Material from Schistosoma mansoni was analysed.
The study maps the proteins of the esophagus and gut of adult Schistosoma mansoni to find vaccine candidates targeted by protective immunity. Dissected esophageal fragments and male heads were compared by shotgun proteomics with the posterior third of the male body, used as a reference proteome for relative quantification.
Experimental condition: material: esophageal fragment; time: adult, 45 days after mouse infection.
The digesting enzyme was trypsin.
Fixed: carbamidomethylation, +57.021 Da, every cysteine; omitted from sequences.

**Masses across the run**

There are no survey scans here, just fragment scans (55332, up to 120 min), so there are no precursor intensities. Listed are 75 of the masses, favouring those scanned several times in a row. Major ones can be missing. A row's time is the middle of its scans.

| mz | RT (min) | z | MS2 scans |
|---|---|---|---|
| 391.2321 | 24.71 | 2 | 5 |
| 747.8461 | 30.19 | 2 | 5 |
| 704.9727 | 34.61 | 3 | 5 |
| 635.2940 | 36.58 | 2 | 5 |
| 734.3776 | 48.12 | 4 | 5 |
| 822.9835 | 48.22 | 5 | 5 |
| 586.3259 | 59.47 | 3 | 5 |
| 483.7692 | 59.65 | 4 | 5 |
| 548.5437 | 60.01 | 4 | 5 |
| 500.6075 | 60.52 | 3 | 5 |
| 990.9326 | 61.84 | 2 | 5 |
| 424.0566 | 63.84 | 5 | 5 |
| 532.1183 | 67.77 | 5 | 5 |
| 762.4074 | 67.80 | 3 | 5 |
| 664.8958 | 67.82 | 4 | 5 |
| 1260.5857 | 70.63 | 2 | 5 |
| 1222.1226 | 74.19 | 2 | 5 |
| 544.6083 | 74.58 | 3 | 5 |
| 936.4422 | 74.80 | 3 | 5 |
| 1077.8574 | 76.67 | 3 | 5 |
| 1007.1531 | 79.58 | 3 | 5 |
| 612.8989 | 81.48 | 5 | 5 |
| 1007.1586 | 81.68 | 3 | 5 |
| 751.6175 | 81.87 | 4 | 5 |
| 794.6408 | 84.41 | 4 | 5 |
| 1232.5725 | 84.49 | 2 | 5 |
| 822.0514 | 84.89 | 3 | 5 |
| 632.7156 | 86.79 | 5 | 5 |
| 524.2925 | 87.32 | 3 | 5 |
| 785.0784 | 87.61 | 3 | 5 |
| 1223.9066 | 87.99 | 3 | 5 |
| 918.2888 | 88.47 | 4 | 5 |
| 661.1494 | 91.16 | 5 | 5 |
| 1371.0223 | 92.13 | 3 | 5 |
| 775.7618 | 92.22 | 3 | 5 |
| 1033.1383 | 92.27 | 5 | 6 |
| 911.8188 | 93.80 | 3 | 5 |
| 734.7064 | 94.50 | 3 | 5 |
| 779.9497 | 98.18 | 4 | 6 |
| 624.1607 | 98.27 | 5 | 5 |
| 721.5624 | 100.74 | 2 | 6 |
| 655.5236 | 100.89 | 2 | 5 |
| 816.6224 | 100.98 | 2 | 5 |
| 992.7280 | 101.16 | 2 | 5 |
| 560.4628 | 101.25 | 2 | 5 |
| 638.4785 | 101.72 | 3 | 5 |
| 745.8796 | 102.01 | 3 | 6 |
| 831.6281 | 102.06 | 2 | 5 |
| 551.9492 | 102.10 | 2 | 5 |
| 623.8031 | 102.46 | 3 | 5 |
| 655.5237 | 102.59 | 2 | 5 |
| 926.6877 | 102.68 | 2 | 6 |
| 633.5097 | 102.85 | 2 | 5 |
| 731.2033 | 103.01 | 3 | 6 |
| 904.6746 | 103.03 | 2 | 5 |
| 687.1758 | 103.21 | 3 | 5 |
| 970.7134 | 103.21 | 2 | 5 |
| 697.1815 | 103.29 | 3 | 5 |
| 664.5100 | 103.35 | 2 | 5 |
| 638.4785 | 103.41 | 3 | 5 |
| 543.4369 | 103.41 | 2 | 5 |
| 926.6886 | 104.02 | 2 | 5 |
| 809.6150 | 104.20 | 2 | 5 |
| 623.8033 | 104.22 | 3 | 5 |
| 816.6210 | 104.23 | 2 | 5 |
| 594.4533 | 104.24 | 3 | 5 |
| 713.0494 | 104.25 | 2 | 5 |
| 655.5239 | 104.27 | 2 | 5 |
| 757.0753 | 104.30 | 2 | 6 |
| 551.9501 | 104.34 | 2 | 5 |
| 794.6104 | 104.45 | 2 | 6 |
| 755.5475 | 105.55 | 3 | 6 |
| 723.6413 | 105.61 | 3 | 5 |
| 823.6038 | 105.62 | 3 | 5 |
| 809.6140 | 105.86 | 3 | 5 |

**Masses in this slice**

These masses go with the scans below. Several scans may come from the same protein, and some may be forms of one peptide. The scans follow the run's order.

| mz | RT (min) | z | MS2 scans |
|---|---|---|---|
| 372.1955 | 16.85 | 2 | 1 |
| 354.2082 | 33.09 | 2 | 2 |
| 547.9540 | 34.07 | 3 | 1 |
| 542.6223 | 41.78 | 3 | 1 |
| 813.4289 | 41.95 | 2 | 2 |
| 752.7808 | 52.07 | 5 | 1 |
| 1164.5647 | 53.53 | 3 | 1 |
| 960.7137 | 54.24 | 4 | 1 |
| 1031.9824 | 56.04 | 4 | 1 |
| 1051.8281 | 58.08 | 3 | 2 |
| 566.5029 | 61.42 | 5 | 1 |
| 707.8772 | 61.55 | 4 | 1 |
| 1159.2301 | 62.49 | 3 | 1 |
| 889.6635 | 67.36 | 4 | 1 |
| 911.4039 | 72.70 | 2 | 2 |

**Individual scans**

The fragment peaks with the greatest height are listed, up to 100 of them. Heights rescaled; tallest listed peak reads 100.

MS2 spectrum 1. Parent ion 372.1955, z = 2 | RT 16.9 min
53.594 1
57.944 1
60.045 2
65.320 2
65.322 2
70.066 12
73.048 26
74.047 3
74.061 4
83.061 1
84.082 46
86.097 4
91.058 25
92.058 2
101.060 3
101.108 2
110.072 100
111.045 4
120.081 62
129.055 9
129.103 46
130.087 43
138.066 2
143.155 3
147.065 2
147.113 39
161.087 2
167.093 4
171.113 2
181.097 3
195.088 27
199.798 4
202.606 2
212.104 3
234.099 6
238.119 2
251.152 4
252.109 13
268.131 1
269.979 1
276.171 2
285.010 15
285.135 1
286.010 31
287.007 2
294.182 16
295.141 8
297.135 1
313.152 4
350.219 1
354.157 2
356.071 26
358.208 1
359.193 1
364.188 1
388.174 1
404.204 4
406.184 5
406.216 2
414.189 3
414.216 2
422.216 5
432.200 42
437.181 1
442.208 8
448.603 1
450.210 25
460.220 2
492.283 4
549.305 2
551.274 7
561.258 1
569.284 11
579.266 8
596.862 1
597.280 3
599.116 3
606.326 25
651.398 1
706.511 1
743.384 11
Proposed peptide: HGGPTFK
Reliability: near certain
Assigned peaks: immonium P at 70.07, immonium T at 74.06, immonium K-NH3 at 84.08, immonium K at 101.11, immonium H at 110.07, immonium F at 120.08, y1-H2O at 129.10, y1-NH3 at 130.09, y1 at 147.11, a2 at 167.09, b2 at 195.09, int GGP at 212.10, b3-H2O at 234.10, b3 at 252.11, y2-H2O at 276.17, y2 at 294.18, int GGPT at 313.15, a5 at 422.22, b5-H2O at 432.20, b5 at 450.21, y4 at 492.28, y5 at 549.31, a6 at 569.28, b6-H2O at 579.27, b6 at 597.28, y6 at 606.33, parent at 743.38

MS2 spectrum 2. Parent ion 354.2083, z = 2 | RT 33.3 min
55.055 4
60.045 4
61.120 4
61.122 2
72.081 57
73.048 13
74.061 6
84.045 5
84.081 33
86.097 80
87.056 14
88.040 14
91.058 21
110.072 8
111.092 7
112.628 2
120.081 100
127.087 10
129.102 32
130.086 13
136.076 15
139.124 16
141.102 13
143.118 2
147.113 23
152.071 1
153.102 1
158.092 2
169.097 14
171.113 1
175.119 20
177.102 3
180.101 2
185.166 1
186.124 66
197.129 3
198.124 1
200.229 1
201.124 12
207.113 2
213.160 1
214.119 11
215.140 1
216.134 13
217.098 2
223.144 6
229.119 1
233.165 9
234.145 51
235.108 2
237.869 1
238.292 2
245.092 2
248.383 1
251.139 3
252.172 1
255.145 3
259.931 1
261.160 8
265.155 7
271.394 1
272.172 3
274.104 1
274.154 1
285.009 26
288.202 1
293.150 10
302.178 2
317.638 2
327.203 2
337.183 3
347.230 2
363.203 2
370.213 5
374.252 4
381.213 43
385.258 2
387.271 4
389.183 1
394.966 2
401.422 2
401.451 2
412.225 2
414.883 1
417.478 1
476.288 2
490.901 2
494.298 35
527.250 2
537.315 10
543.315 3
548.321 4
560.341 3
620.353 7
Proposed peptide: AAALFSK
Reliability: very likely
Assigned peaks: immonium S at 60.05, immonium K-NH3 at 84.08, immonium L/I at 86.10, immonium F at 120.08, y1-H2O at 129.10, y1-NH3 at 130.09, y1 at 147.11, a3 at 186.12, int FS-CO at 207.11, b3 at 214.12, y2-H2O at 216.13, int FS-H2O at 217.10, int LF-CO at 233.17, y2 at 234.15, int FS at 235.11, int LF at 261.16, b4 at 327.20, y3-H2O at 363.20, y3 at 381.21, y4-H2O at 476.29, y4 at 494.30

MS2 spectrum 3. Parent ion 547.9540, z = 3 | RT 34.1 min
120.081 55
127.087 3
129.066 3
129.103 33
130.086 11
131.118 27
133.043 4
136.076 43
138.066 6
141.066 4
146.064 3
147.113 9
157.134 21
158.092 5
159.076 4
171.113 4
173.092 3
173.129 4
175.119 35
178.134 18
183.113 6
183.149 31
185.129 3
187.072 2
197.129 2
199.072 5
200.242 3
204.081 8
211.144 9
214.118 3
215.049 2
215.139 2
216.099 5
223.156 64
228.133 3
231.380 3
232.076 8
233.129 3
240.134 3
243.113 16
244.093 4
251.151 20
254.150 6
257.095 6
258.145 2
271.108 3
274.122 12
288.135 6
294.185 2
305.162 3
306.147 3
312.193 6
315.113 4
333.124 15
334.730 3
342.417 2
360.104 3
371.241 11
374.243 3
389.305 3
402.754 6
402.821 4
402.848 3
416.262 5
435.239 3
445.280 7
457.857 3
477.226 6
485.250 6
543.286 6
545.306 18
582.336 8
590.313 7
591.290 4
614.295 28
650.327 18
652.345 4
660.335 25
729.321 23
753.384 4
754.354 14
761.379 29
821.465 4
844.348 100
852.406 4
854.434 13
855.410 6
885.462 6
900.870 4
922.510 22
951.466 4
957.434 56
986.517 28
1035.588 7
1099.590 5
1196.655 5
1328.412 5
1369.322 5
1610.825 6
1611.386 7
Proposed peptide: ICATPITGM[Oxidation]VHAQVK
Reliability: very likely
Assigned peaks: y1-H2O at 129.10, y1-NH3 at 130.09, immonium C(cam) at 133.04, y1 at 147.11, b2 at 274.12, y3 at 374.24, y4 at 445.28, y9-NH3 2+ at 485.25, y5 at 582.34, y11-NH3 2+ at 590.31, y8-CH4SO at 821.47, y8 at 885.46, y9-CH4SO at 922.51, y9 at 986.52, y10 at 1099.59, y11 at 1196.66
Further peaks fit a co-eluting peptide: HIDDEYFR, charge 2, m/z 547.75; its peaks: y1 at 175.12, b2 at 251.15, y4 at 614.30, y5 at 729.32, y6 at 844.35, y7 at 957.43

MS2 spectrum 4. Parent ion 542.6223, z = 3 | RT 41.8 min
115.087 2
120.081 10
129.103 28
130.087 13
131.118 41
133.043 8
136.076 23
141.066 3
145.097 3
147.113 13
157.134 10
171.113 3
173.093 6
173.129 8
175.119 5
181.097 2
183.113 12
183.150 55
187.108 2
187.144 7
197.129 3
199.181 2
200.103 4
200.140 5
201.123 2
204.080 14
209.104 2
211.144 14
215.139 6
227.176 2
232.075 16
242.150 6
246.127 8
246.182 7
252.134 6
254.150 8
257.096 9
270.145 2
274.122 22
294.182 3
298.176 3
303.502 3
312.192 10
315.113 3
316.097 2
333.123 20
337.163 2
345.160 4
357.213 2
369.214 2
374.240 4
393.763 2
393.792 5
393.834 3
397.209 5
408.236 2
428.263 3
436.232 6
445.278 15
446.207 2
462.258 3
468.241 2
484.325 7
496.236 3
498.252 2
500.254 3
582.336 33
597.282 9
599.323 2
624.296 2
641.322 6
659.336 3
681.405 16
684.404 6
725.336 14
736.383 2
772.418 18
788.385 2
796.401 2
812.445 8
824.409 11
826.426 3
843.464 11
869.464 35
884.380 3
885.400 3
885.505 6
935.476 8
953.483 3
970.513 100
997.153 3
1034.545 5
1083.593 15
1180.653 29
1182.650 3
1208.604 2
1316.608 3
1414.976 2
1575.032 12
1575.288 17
Compared with scan 3, the neutral mass is about 16.00 Da lighter. Recurring here: that scan's b2, y1, y3, y4 and y5. Moved by the same mass: that scan's y8 to 869.46, y9 to 970.51, y10 to 1083.59, y11 to 1180.65.
Proposed peptide: ICATPITGMVHAQVK
Reliability: near certain
Assigned peaks: y1-H2O at 129.10, y1-NH3 at 130.09, immonium C(cam) at 133.04, y1 at 147.11, a2 at 246.13, y2 at 246.18, int ATP-H2O at 252.13, int ATP at 270.15, b2 at 274.12, int TPI-H2O at 294.18, int TPI at 312.19, int CAT-H2O at 315.11, int CAT at 333.12, int HAQ at 337.16, b3 at 345.16, y3-NH3 at 357.21, int PITG at 369.21, y3 at 374.24, int VHAQ at 436.23, y4 at 445.28, b4 at 446.21, int PITGM at 500.25, y5 at 582.34, int PITGMV at 599.32, y6 at 681.41, b8-H2O at 796.40, y7 at 812.45, y8 at 869.46, y9-NH3 at 953.48, y9 at 970.51, y10 at 1083.59, y11 at 1180.65

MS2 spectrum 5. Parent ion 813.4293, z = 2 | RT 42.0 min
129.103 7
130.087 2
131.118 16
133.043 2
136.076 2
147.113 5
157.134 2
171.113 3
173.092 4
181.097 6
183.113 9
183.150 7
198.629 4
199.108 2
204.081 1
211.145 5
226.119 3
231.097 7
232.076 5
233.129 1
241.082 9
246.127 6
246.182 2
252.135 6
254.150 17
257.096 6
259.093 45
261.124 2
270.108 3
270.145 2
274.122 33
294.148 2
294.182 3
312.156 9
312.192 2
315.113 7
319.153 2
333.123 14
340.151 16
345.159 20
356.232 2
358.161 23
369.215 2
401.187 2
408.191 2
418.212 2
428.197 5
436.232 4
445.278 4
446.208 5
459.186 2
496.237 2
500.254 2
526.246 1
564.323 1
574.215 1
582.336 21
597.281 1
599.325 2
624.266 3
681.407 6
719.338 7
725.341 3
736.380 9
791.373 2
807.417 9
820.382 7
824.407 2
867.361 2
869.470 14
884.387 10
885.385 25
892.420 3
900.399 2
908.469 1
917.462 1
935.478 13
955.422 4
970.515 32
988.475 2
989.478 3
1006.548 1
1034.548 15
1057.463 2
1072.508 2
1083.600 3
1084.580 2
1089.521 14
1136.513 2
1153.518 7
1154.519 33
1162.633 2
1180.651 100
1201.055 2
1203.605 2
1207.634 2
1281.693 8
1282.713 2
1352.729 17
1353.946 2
Same neutral mass as scan 4, at another charge and at about the same time. The peaks in common include that scan's y2, y4, y5, y6, y8, y9, y10 and y11.
Proposed peptide: ICATPITGMVHAQVK
Reliability: near certain
Assigned peaks: y1-H2O at 129.10, y1-NH3 at 130.09, immonium C(cam) at 133.04, y1 at 147.11, a2 at 246.13, y2 at 246.18, int ATP-H2O at 252.14, int ATP at 270.15, b2 at 274.12, int TPI-H2O at 294.18, int TPI at 312.19, int CAT-H2O at 315.11, int CAT at 333.12, b3 at 345.16, y3-H2O at 356.23, int PITG at 369.22, a4 at 418.21, b4-H2O at 428.20, int VHAQ at 436.23, y4 at 445.28, b4 at 446.21, int PITGM at 500.25, y5 at 582.34, int PITGMV at 599.33, y6 at 681.41, y8 at 869.47, y9 at 970.52, y10 at 1083.60, y11-H2O at 1162.63, y11 at 1180.65, y12 at 1281.69, y13 at 1352.73
Further peaks fit a co-eluting peptide: EEVLPTAPYSENKM[Oxidation], charge 2, m/z 812.38; its peaks: b2 at 259.09, y2 at 294.15, b3 at 358.16, y3 at 408.19, y5 at 624.27, y7 at 884.39, y8 at 955.42, y10 at 1153.52

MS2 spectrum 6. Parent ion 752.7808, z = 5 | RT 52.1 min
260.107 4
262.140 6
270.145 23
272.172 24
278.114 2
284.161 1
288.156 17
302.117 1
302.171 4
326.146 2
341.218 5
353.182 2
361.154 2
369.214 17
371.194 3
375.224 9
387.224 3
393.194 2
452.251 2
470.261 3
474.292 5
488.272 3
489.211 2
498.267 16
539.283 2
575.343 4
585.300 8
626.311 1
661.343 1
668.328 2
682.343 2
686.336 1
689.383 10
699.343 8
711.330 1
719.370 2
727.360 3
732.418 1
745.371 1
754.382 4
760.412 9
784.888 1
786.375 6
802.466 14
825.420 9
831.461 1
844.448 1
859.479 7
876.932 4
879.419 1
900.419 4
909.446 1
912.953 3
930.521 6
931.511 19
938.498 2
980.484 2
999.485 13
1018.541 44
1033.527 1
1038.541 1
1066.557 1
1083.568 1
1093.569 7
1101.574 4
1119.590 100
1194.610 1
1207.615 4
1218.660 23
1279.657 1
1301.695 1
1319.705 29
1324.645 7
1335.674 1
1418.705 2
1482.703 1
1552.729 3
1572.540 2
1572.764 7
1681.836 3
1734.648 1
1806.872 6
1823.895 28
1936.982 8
Proposed peptide: KRDFNVVAYNQTMQQIAASNRPIDVNSNSPEPR
Reliability: near certain
Assigned peaks: y2 at 272.17, int QTM at 361.15, int QTMQ at 489.21, y4 at 498.27, int PIDVN at 539.28, y5 at 585.30, int PIDVNS at 626.31, b5 at 661.34, y6 at 699.34, a6 at 732.42, b6 at 760.41, y7 at 786.38, b7 at 859.48, y16 2+ at 876.93, y8 at 900.42, b8 at 930.52, y9 at 999.49, b9 at 1093.57, b10 at 1207.62, y12 at 1324.65, b11 at 1335.67, b12-H2O at 1418.71, y15 at 1681.84, b15-NH3 at 1806.87, b15 at 1823.90, b16 at 1936.98
Further peaks fit a co-eluting peptide: SVTVTSELNTVIDK, charge 2, m/z 753.41; its peaks: y2 at 262.14, b3 at 288.16, y3 at 375.22, b4 at 387.22, y4 at 474.29, b5 at 488.27, y5 at 575.34, y6 at 689.38, y7 at 802.47, y8 at 931.51, y9 at 1018.54, y10 at 1119.59, y11 at 1218.66, y12 at 1319.71

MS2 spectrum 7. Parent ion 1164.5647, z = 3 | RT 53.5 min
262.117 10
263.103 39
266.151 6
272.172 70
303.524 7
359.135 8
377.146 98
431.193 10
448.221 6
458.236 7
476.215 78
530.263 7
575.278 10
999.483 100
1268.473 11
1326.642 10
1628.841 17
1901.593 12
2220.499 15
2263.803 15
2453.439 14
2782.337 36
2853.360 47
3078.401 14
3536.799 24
Proposed peptide: DFNVVAYNQTM[Oxidation]QQIAASNRPIDVNSNSPEPR
Reliability: toss-up
Assigned peaks: int FN at 262.12, b2 at 263.10, y2 at 272.17, b3-H2O at 359.14, b3 at 377.15, a4 at 448.22, b4 at 476.22, b5 at 575.28, y9 at 999.48, y25-CH4SO at 2782.34

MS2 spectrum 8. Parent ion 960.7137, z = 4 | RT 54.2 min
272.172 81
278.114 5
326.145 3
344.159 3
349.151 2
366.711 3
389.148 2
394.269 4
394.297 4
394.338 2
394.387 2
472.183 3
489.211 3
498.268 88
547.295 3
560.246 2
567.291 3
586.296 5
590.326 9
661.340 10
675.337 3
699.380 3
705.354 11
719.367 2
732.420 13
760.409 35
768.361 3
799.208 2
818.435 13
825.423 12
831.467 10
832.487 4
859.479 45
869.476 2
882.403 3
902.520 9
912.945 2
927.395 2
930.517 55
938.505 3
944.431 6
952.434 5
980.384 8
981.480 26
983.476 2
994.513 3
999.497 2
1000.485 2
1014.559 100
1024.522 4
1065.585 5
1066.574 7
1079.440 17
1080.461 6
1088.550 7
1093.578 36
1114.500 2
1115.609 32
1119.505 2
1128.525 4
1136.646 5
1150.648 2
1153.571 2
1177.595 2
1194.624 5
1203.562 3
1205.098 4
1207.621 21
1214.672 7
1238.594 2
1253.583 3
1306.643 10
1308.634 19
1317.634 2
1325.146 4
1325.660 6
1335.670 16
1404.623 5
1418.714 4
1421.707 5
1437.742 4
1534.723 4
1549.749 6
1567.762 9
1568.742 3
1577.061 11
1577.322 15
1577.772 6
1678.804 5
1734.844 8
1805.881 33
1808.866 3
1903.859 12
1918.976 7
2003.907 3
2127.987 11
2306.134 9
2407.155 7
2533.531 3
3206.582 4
Relative to scan 6, this peptide measures about 79.96 Da heavier. Recurring here: scan 6's b6, b7, b8, b9, b10, b11, y2 and y4. Shifted by that mass: that scan's y8 to 980.38, y9 to 1079.44, y12 to 1404.62.
Proposed peptide: KRDFNVVAYNQTMQQIAASNRPIDVNSNS[Phospho]PEPR
Reliability: very likely
Runners-up: KRDFNVVAYNQTMQQIAASNRPIDVNS[Phospho]NSPEPR, long shot
Assigned peaks under the best match: y2 at 272.17, int YN at 278.11, int NQT-H2O at 326.15, int NQT at 344.16, int AYN at 349.15, int QTMQ at 489.21, y4 at 498.27, b4 at 547.30, y5-H3PO4 at 567.29, b5 at 661.34, b6 at 760.41, y7-H3PO4 at 768.36, b7 at 859.48, y8-H3PO4 at 882.40, a8 at 902.52, b8 at 930.52, y17 2+ at 952.43, y8 at 980.38, y9-H3PO4 at 981.48, a9 at 1065.59, y9 at 1079.44, b9 at 1093.58, y20-NH3 2+ at 1128.53, y21-H3PO4 2+ at 1153.57, b10 at 1207.62, y12-H3PO4 at 1306.64, y24-H3PO4 2+ at 1325.15, b11 at 1335.67, y12 at 1404.62, b12-H2O at 1418.71, b25-H2O 2+ at 1421.71, b13-H2O at 1549.75, b13 at 1567.76, b14-NH3 at 1678.80, y16-H3PO4 at 1734.84, b15-H2O at 1805.88, y17 at 1903.86, b16-H2O at 1918.98, y19-NH3 at 2127.99, y21-H3PO4 at 2306.13, y22-H3PO4 at 2407.16

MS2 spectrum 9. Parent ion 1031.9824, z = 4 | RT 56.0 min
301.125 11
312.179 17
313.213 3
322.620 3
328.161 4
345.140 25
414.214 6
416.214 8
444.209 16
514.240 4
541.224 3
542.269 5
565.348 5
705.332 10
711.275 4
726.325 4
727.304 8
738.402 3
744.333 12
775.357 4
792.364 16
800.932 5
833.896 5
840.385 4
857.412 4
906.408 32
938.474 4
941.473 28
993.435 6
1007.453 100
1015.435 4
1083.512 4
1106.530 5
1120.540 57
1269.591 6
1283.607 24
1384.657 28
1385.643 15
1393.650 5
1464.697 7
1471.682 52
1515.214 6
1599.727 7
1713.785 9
Proposed peptide: TENVNWINATPSNLHSQNDLYNQSTYITNSYTEHR
Reliability: very likely
Assigned peaks: y2 at 312.18, int NVN at 328.16, b3 at 345.14, int NWI at 414.21, a4 at 416.21, b4 at 444.21, int NVNW at 514.24, b5-NH3 at 541.22, y4 at 542.27, y5 at 705.33, b6-H2O at 726.33, b6-NH3 at 727.30, b6 at 744.33, y6 at 792.36, b7-NH3 at 840.39, b7 at 857.41, y7 at 906.41, y8 at 1007.45, y9 at 1120.54, y10 at 1283.61, y11 at 1384.66, y12 at 1471.68, y14 at 1713.79

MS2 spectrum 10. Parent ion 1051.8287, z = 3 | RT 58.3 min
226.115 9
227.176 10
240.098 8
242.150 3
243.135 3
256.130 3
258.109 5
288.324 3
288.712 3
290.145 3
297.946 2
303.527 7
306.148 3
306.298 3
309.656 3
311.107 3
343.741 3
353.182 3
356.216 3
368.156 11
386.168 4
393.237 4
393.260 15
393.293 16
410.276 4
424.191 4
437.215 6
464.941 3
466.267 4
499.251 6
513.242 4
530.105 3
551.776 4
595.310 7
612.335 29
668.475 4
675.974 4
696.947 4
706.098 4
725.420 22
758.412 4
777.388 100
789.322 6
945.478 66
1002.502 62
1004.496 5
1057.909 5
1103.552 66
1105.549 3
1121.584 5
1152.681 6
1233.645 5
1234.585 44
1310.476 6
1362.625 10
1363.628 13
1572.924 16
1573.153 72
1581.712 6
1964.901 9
Proposed peptide: ILEQQLPQSSM[Oxidation]GANNYEMTGPAPGSVFDR
Reliability: very likely
Assigned peaks: b2 at 227.18, int EQ-H2O at 240.10, int QL at 242.15, int LE at 243.14, int TGP at 256.13, int EQ at 258.11, y2 at 290.15, b3 at 356.22, int EQQ-H2O at 368.16, int EQQ at 386.17, y3 at 437.22, b4-H2O at 466.27, int LEQQ at 499.25, b5-NH3 at 595.31, b5 at 612.34, b6 at 725.42, y7 at 777.39, y9 at 945.48, y10 at 1002.50, y11 at 1103.55, y12 at 1234.59, y13 at 1363.63

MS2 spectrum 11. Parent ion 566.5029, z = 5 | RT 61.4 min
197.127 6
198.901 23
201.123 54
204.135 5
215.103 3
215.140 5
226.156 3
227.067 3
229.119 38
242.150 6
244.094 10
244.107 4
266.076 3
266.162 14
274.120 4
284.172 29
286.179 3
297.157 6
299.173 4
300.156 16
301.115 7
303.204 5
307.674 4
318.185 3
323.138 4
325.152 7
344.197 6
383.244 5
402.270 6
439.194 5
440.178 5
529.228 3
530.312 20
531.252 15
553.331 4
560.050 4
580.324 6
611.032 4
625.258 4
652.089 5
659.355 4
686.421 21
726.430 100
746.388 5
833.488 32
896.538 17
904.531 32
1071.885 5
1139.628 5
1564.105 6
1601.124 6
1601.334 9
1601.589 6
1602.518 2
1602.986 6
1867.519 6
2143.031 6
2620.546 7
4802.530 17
Proposed peptide: RATSDKSWGFVLQGGVDQGLPVFVHK
Reliability: very likely
Assigned peaks: y2-H2O at 266.16, y2 at 284.17, int LQG at 299.17, int DQG at 301.12, int PVF at 344.20, y3 at 383.24, y4 at 530.31, b5 at 531.25, int PVFVH at 580.32, b6 at 659.36, y6 at 726.43, b7 at 746.39, y8 at 896.54, y10 at 1139.63
Further peaks fit a co-eluting peptide: DLAFGNIVVGK, charge 2, m/z 566.82; its peaks: y2 at 204.14, b2 at 229.12, b3 at 300.16, y3 at 303.20, y4 at 402.27, y7 at 686.42, y8 at 833.49, y9 at 904.53

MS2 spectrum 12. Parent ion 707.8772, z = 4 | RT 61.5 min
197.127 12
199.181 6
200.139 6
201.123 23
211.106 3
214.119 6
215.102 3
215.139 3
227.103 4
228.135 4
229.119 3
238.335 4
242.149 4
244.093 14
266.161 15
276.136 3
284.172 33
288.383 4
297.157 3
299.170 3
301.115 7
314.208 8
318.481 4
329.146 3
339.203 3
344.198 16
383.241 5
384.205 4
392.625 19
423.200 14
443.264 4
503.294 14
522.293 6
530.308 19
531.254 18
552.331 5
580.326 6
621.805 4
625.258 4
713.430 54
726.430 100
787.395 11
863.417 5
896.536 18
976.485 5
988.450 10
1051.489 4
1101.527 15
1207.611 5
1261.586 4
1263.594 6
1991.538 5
Same neutral mass as scan 11, in a different charge state and at about the same time. The peaks in common include that scan's b5, y2, y3, y4, y6 and y8.
Proposed peptide: RATSDKSWGFVLQGGVDQGLPVFVHK
Reliability: toss-up
Assigned peaks: int GGV at 214.12, y2-H2O at 266.16, y2 at 284.17, int LQG at 299.17, int DQG at 301.12, int GGVD at 329.15, int PVF at 344.20, y3 at 383.24, int FVH at 384.21, int PVFV at 443.26, y4 at 530.31, b5 at 531.25, int PVFVH at 580.33, y6 at 726.43, b15-NH3 2+ at 787.40, y8 at 896.54

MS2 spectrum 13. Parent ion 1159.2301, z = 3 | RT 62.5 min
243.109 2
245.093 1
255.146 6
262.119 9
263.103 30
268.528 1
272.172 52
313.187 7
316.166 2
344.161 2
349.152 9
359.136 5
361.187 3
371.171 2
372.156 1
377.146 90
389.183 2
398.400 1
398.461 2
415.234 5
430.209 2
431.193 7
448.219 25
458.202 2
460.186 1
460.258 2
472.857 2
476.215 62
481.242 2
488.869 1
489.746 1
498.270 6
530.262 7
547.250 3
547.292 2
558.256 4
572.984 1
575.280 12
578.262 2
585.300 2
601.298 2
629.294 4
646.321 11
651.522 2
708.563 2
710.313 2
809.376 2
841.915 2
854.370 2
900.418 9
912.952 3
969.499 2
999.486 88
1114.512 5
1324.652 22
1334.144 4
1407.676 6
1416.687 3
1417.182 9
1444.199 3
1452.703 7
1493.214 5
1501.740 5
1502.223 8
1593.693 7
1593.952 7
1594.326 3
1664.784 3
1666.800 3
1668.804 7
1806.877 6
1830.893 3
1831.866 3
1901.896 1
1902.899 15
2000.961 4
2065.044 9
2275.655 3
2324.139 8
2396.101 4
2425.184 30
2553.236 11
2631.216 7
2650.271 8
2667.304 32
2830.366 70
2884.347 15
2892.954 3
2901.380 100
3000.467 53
Against scan 6, the neutral mass is about 284.20 Da lighter. Recurring here: scan 6's y2, y4, y5, y8, y9 and y12. Moved by the same mass: that scan's b5 to 377.15 (b3 here), b6 to 476.22 (b4 here), b7 to 575.28 (b5 here), b8 to 646.32 (b6 here), b9 to 809.38 (b7 here).
Proposed peptide: DFNVVAYNQTMQQIAASNRPIDVNSNSPEPR
Reliability: near certain
Assigned peaks: int NQ at 243.11, b2-H2O at 245.09, y2-NH3 at 255.15, int FN at 262.12, b2 at 263.10, y2 at 272.17, int NVV at 313.19, a3 at 349.15, b3-H2O at 359.14, int FNV at 361.19, b3 at 377.15, a4 at 448.22, b4-H2O at 458.20, int FNVV at 460.26, b4 at 476.22, y4-NH3 at 481.24, y4 at 498.27, a5 at 547.29, b5-NH3 at 558.26, b5 at 575.28, y5 at 585.30, b6-NH3 at 629.29, b6 at 646.32, b7 at 809.38, y8 at 900.42, y9 at 999.49, y10 at 1114.51, y12 at 1324.65, y24 2+ at 1334.14, y15-NH3 at 1664.78, y17-NH3 at 1806.88, y19 at 2065.04, y21 at 2324.14, y22 at 2425.18, y23 at 2553.24, y24-NH3 at 2650.27, y24 at 2667.30, y25 at 2830.37, y26-NH3 at 2884.35, y26 at 2901.38, y27 at 3000.47

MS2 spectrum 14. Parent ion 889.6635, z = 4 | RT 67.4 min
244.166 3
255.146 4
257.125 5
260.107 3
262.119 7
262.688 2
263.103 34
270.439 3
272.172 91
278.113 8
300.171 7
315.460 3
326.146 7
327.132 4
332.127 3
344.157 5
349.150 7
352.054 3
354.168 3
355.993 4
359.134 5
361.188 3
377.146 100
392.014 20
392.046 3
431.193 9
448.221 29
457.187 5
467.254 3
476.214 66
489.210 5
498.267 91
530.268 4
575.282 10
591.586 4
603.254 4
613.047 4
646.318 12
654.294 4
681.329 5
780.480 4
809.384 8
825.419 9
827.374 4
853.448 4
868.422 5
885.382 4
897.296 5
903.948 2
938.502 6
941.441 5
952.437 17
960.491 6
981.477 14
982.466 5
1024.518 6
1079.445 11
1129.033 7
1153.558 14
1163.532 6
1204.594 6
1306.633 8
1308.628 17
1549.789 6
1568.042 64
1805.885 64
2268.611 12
Compared with scan 13, the neutral mass is about 79.96 Da heavier. Recurring here: that scan's b2, b3, b4, b5, b6, b7, y2 and y4. Moved by the same mass: that scan's y9 to 1079.45.
Proposed peptide: DFNVVAYNQTMQQIAASNRPIDVNSNS[Phospho]PEPR
Reliability: very likely
Assigned peaks: y2-NH3 at 255.15, int QQ at 257.13, int MQ at 260.11, int FN at 262.12, b2 at 263.10, y2 at 272.17, int YN at 278.11, int NQT-H2O at 326.15, int NQT at 344.16, a3 at 349.15, b3-H2O at 359.13, int FNV at 361.19, b3 at 377.15, a4 at 448.22, b4 at 476.21, int QTMQ at 489.21, y4 at 498.27, b5 at 575.28, b6 at 646.32, y6-H3PO4 at 681.33, b7 at 809.38, y17 2+ at 952.44, y9-H3PO4 at 981.48, y9 at 1079.45, y12-H3PO4 at 1306.63, y17-H3PO4 at 1805.89

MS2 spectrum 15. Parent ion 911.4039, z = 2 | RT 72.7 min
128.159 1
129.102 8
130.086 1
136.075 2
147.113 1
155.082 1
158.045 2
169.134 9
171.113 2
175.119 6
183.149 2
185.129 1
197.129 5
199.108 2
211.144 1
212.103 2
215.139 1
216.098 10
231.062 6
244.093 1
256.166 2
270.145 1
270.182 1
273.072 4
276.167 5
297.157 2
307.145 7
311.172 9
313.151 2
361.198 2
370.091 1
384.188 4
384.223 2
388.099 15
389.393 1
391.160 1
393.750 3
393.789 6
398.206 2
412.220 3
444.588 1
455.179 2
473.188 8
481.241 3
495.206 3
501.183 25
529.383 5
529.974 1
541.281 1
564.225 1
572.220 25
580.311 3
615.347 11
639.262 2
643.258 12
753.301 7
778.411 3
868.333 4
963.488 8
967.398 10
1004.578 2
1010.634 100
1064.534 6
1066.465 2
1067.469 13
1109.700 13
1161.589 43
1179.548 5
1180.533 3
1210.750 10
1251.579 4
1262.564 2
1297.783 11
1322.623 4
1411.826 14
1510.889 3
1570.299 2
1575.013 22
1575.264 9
Proposed peptide: no peptide assigned

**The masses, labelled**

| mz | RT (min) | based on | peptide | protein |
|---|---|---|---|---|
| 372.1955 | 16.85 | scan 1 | HGGPTFK | PDZ domain-containing protein (G4V896) |
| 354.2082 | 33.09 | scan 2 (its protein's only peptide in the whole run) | AAALFSK | LIM zinc-binding domain-containing protein (A0A3Q0KLL5) (rests on one peptide) |
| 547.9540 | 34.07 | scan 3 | ICATPITGM[Oxidation]VHAQVK | PDZ domain-containing protein (G4V896) |
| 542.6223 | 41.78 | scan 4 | ICATPITGMVHAQVK | PDZ domain-containing protein (G4V896) |
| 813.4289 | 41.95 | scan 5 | ICATPITGMVHAQVK | PDZ domain-containing protein (G4V896) |
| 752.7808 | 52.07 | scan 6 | KRDFNVVAYNQTMQQIAASNRPIDVNSNSPEPR | PDZ domain-containing protein (G4V896) |
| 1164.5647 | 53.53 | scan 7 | DFNVVAYNQTM[Oxidation]QQIAASNRPIDVNSNSPEPR (uncertain) | PDZ domain-containing protein (G4V896), if the peptide is right |
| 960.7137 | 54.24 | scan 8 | KRDFNVVAYNQTMQQIAASNRPIDVNSNS[Phospho]PEPR (site uncertain) | PDZ domain-containing protein (G4V896) |
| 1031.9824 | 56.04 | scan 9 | TENVNWINATPSNLHSQNDLYNQSTYITNSYTEHR | PDZ domain-containing protein (A0A5K4F5C9) |
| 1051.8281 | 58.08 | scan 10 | ILEQQLPQSSM[Oxidation]GANNYEMTGPAPGSVFDR | PDZ domain-containing protein (G4V896) |
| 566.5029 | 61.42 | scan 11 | RATSDKSWGFVLQGGVDQGLPVFVHK | PDZ domain-containing protein (G4V896) |
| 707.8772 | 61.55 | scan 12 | RATSDKSWGFVLQGGVDQGLPVFVHK (uncertain) | PDZ domain-containing protein (G4V896), if the peptide is right |
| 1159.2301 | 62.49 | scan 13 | DFNVVAYNQTMQQIAASNRPIDVNSNSPEPR | PDZ domain-containing protein (G4V896) |
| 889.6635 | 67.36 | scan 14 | DFNVVAYNQTMQQIAASNRPIDVNSNS[Phospho]PEPR | PDZ domain-containing protein (G4V896) |
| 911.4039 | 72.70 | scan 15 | unknown | - |

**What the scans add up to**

- Scans 1, 3, 4, 5, 6, 8, 10, 11, 13 and 14: 6 peptides of PDZ domain-containing protein (G4V896). These scans cover residues 12-37, 58-72, 88-120, 131-137 and 146-174 of its 197 residues. Scans 7 and 12 may belong here too.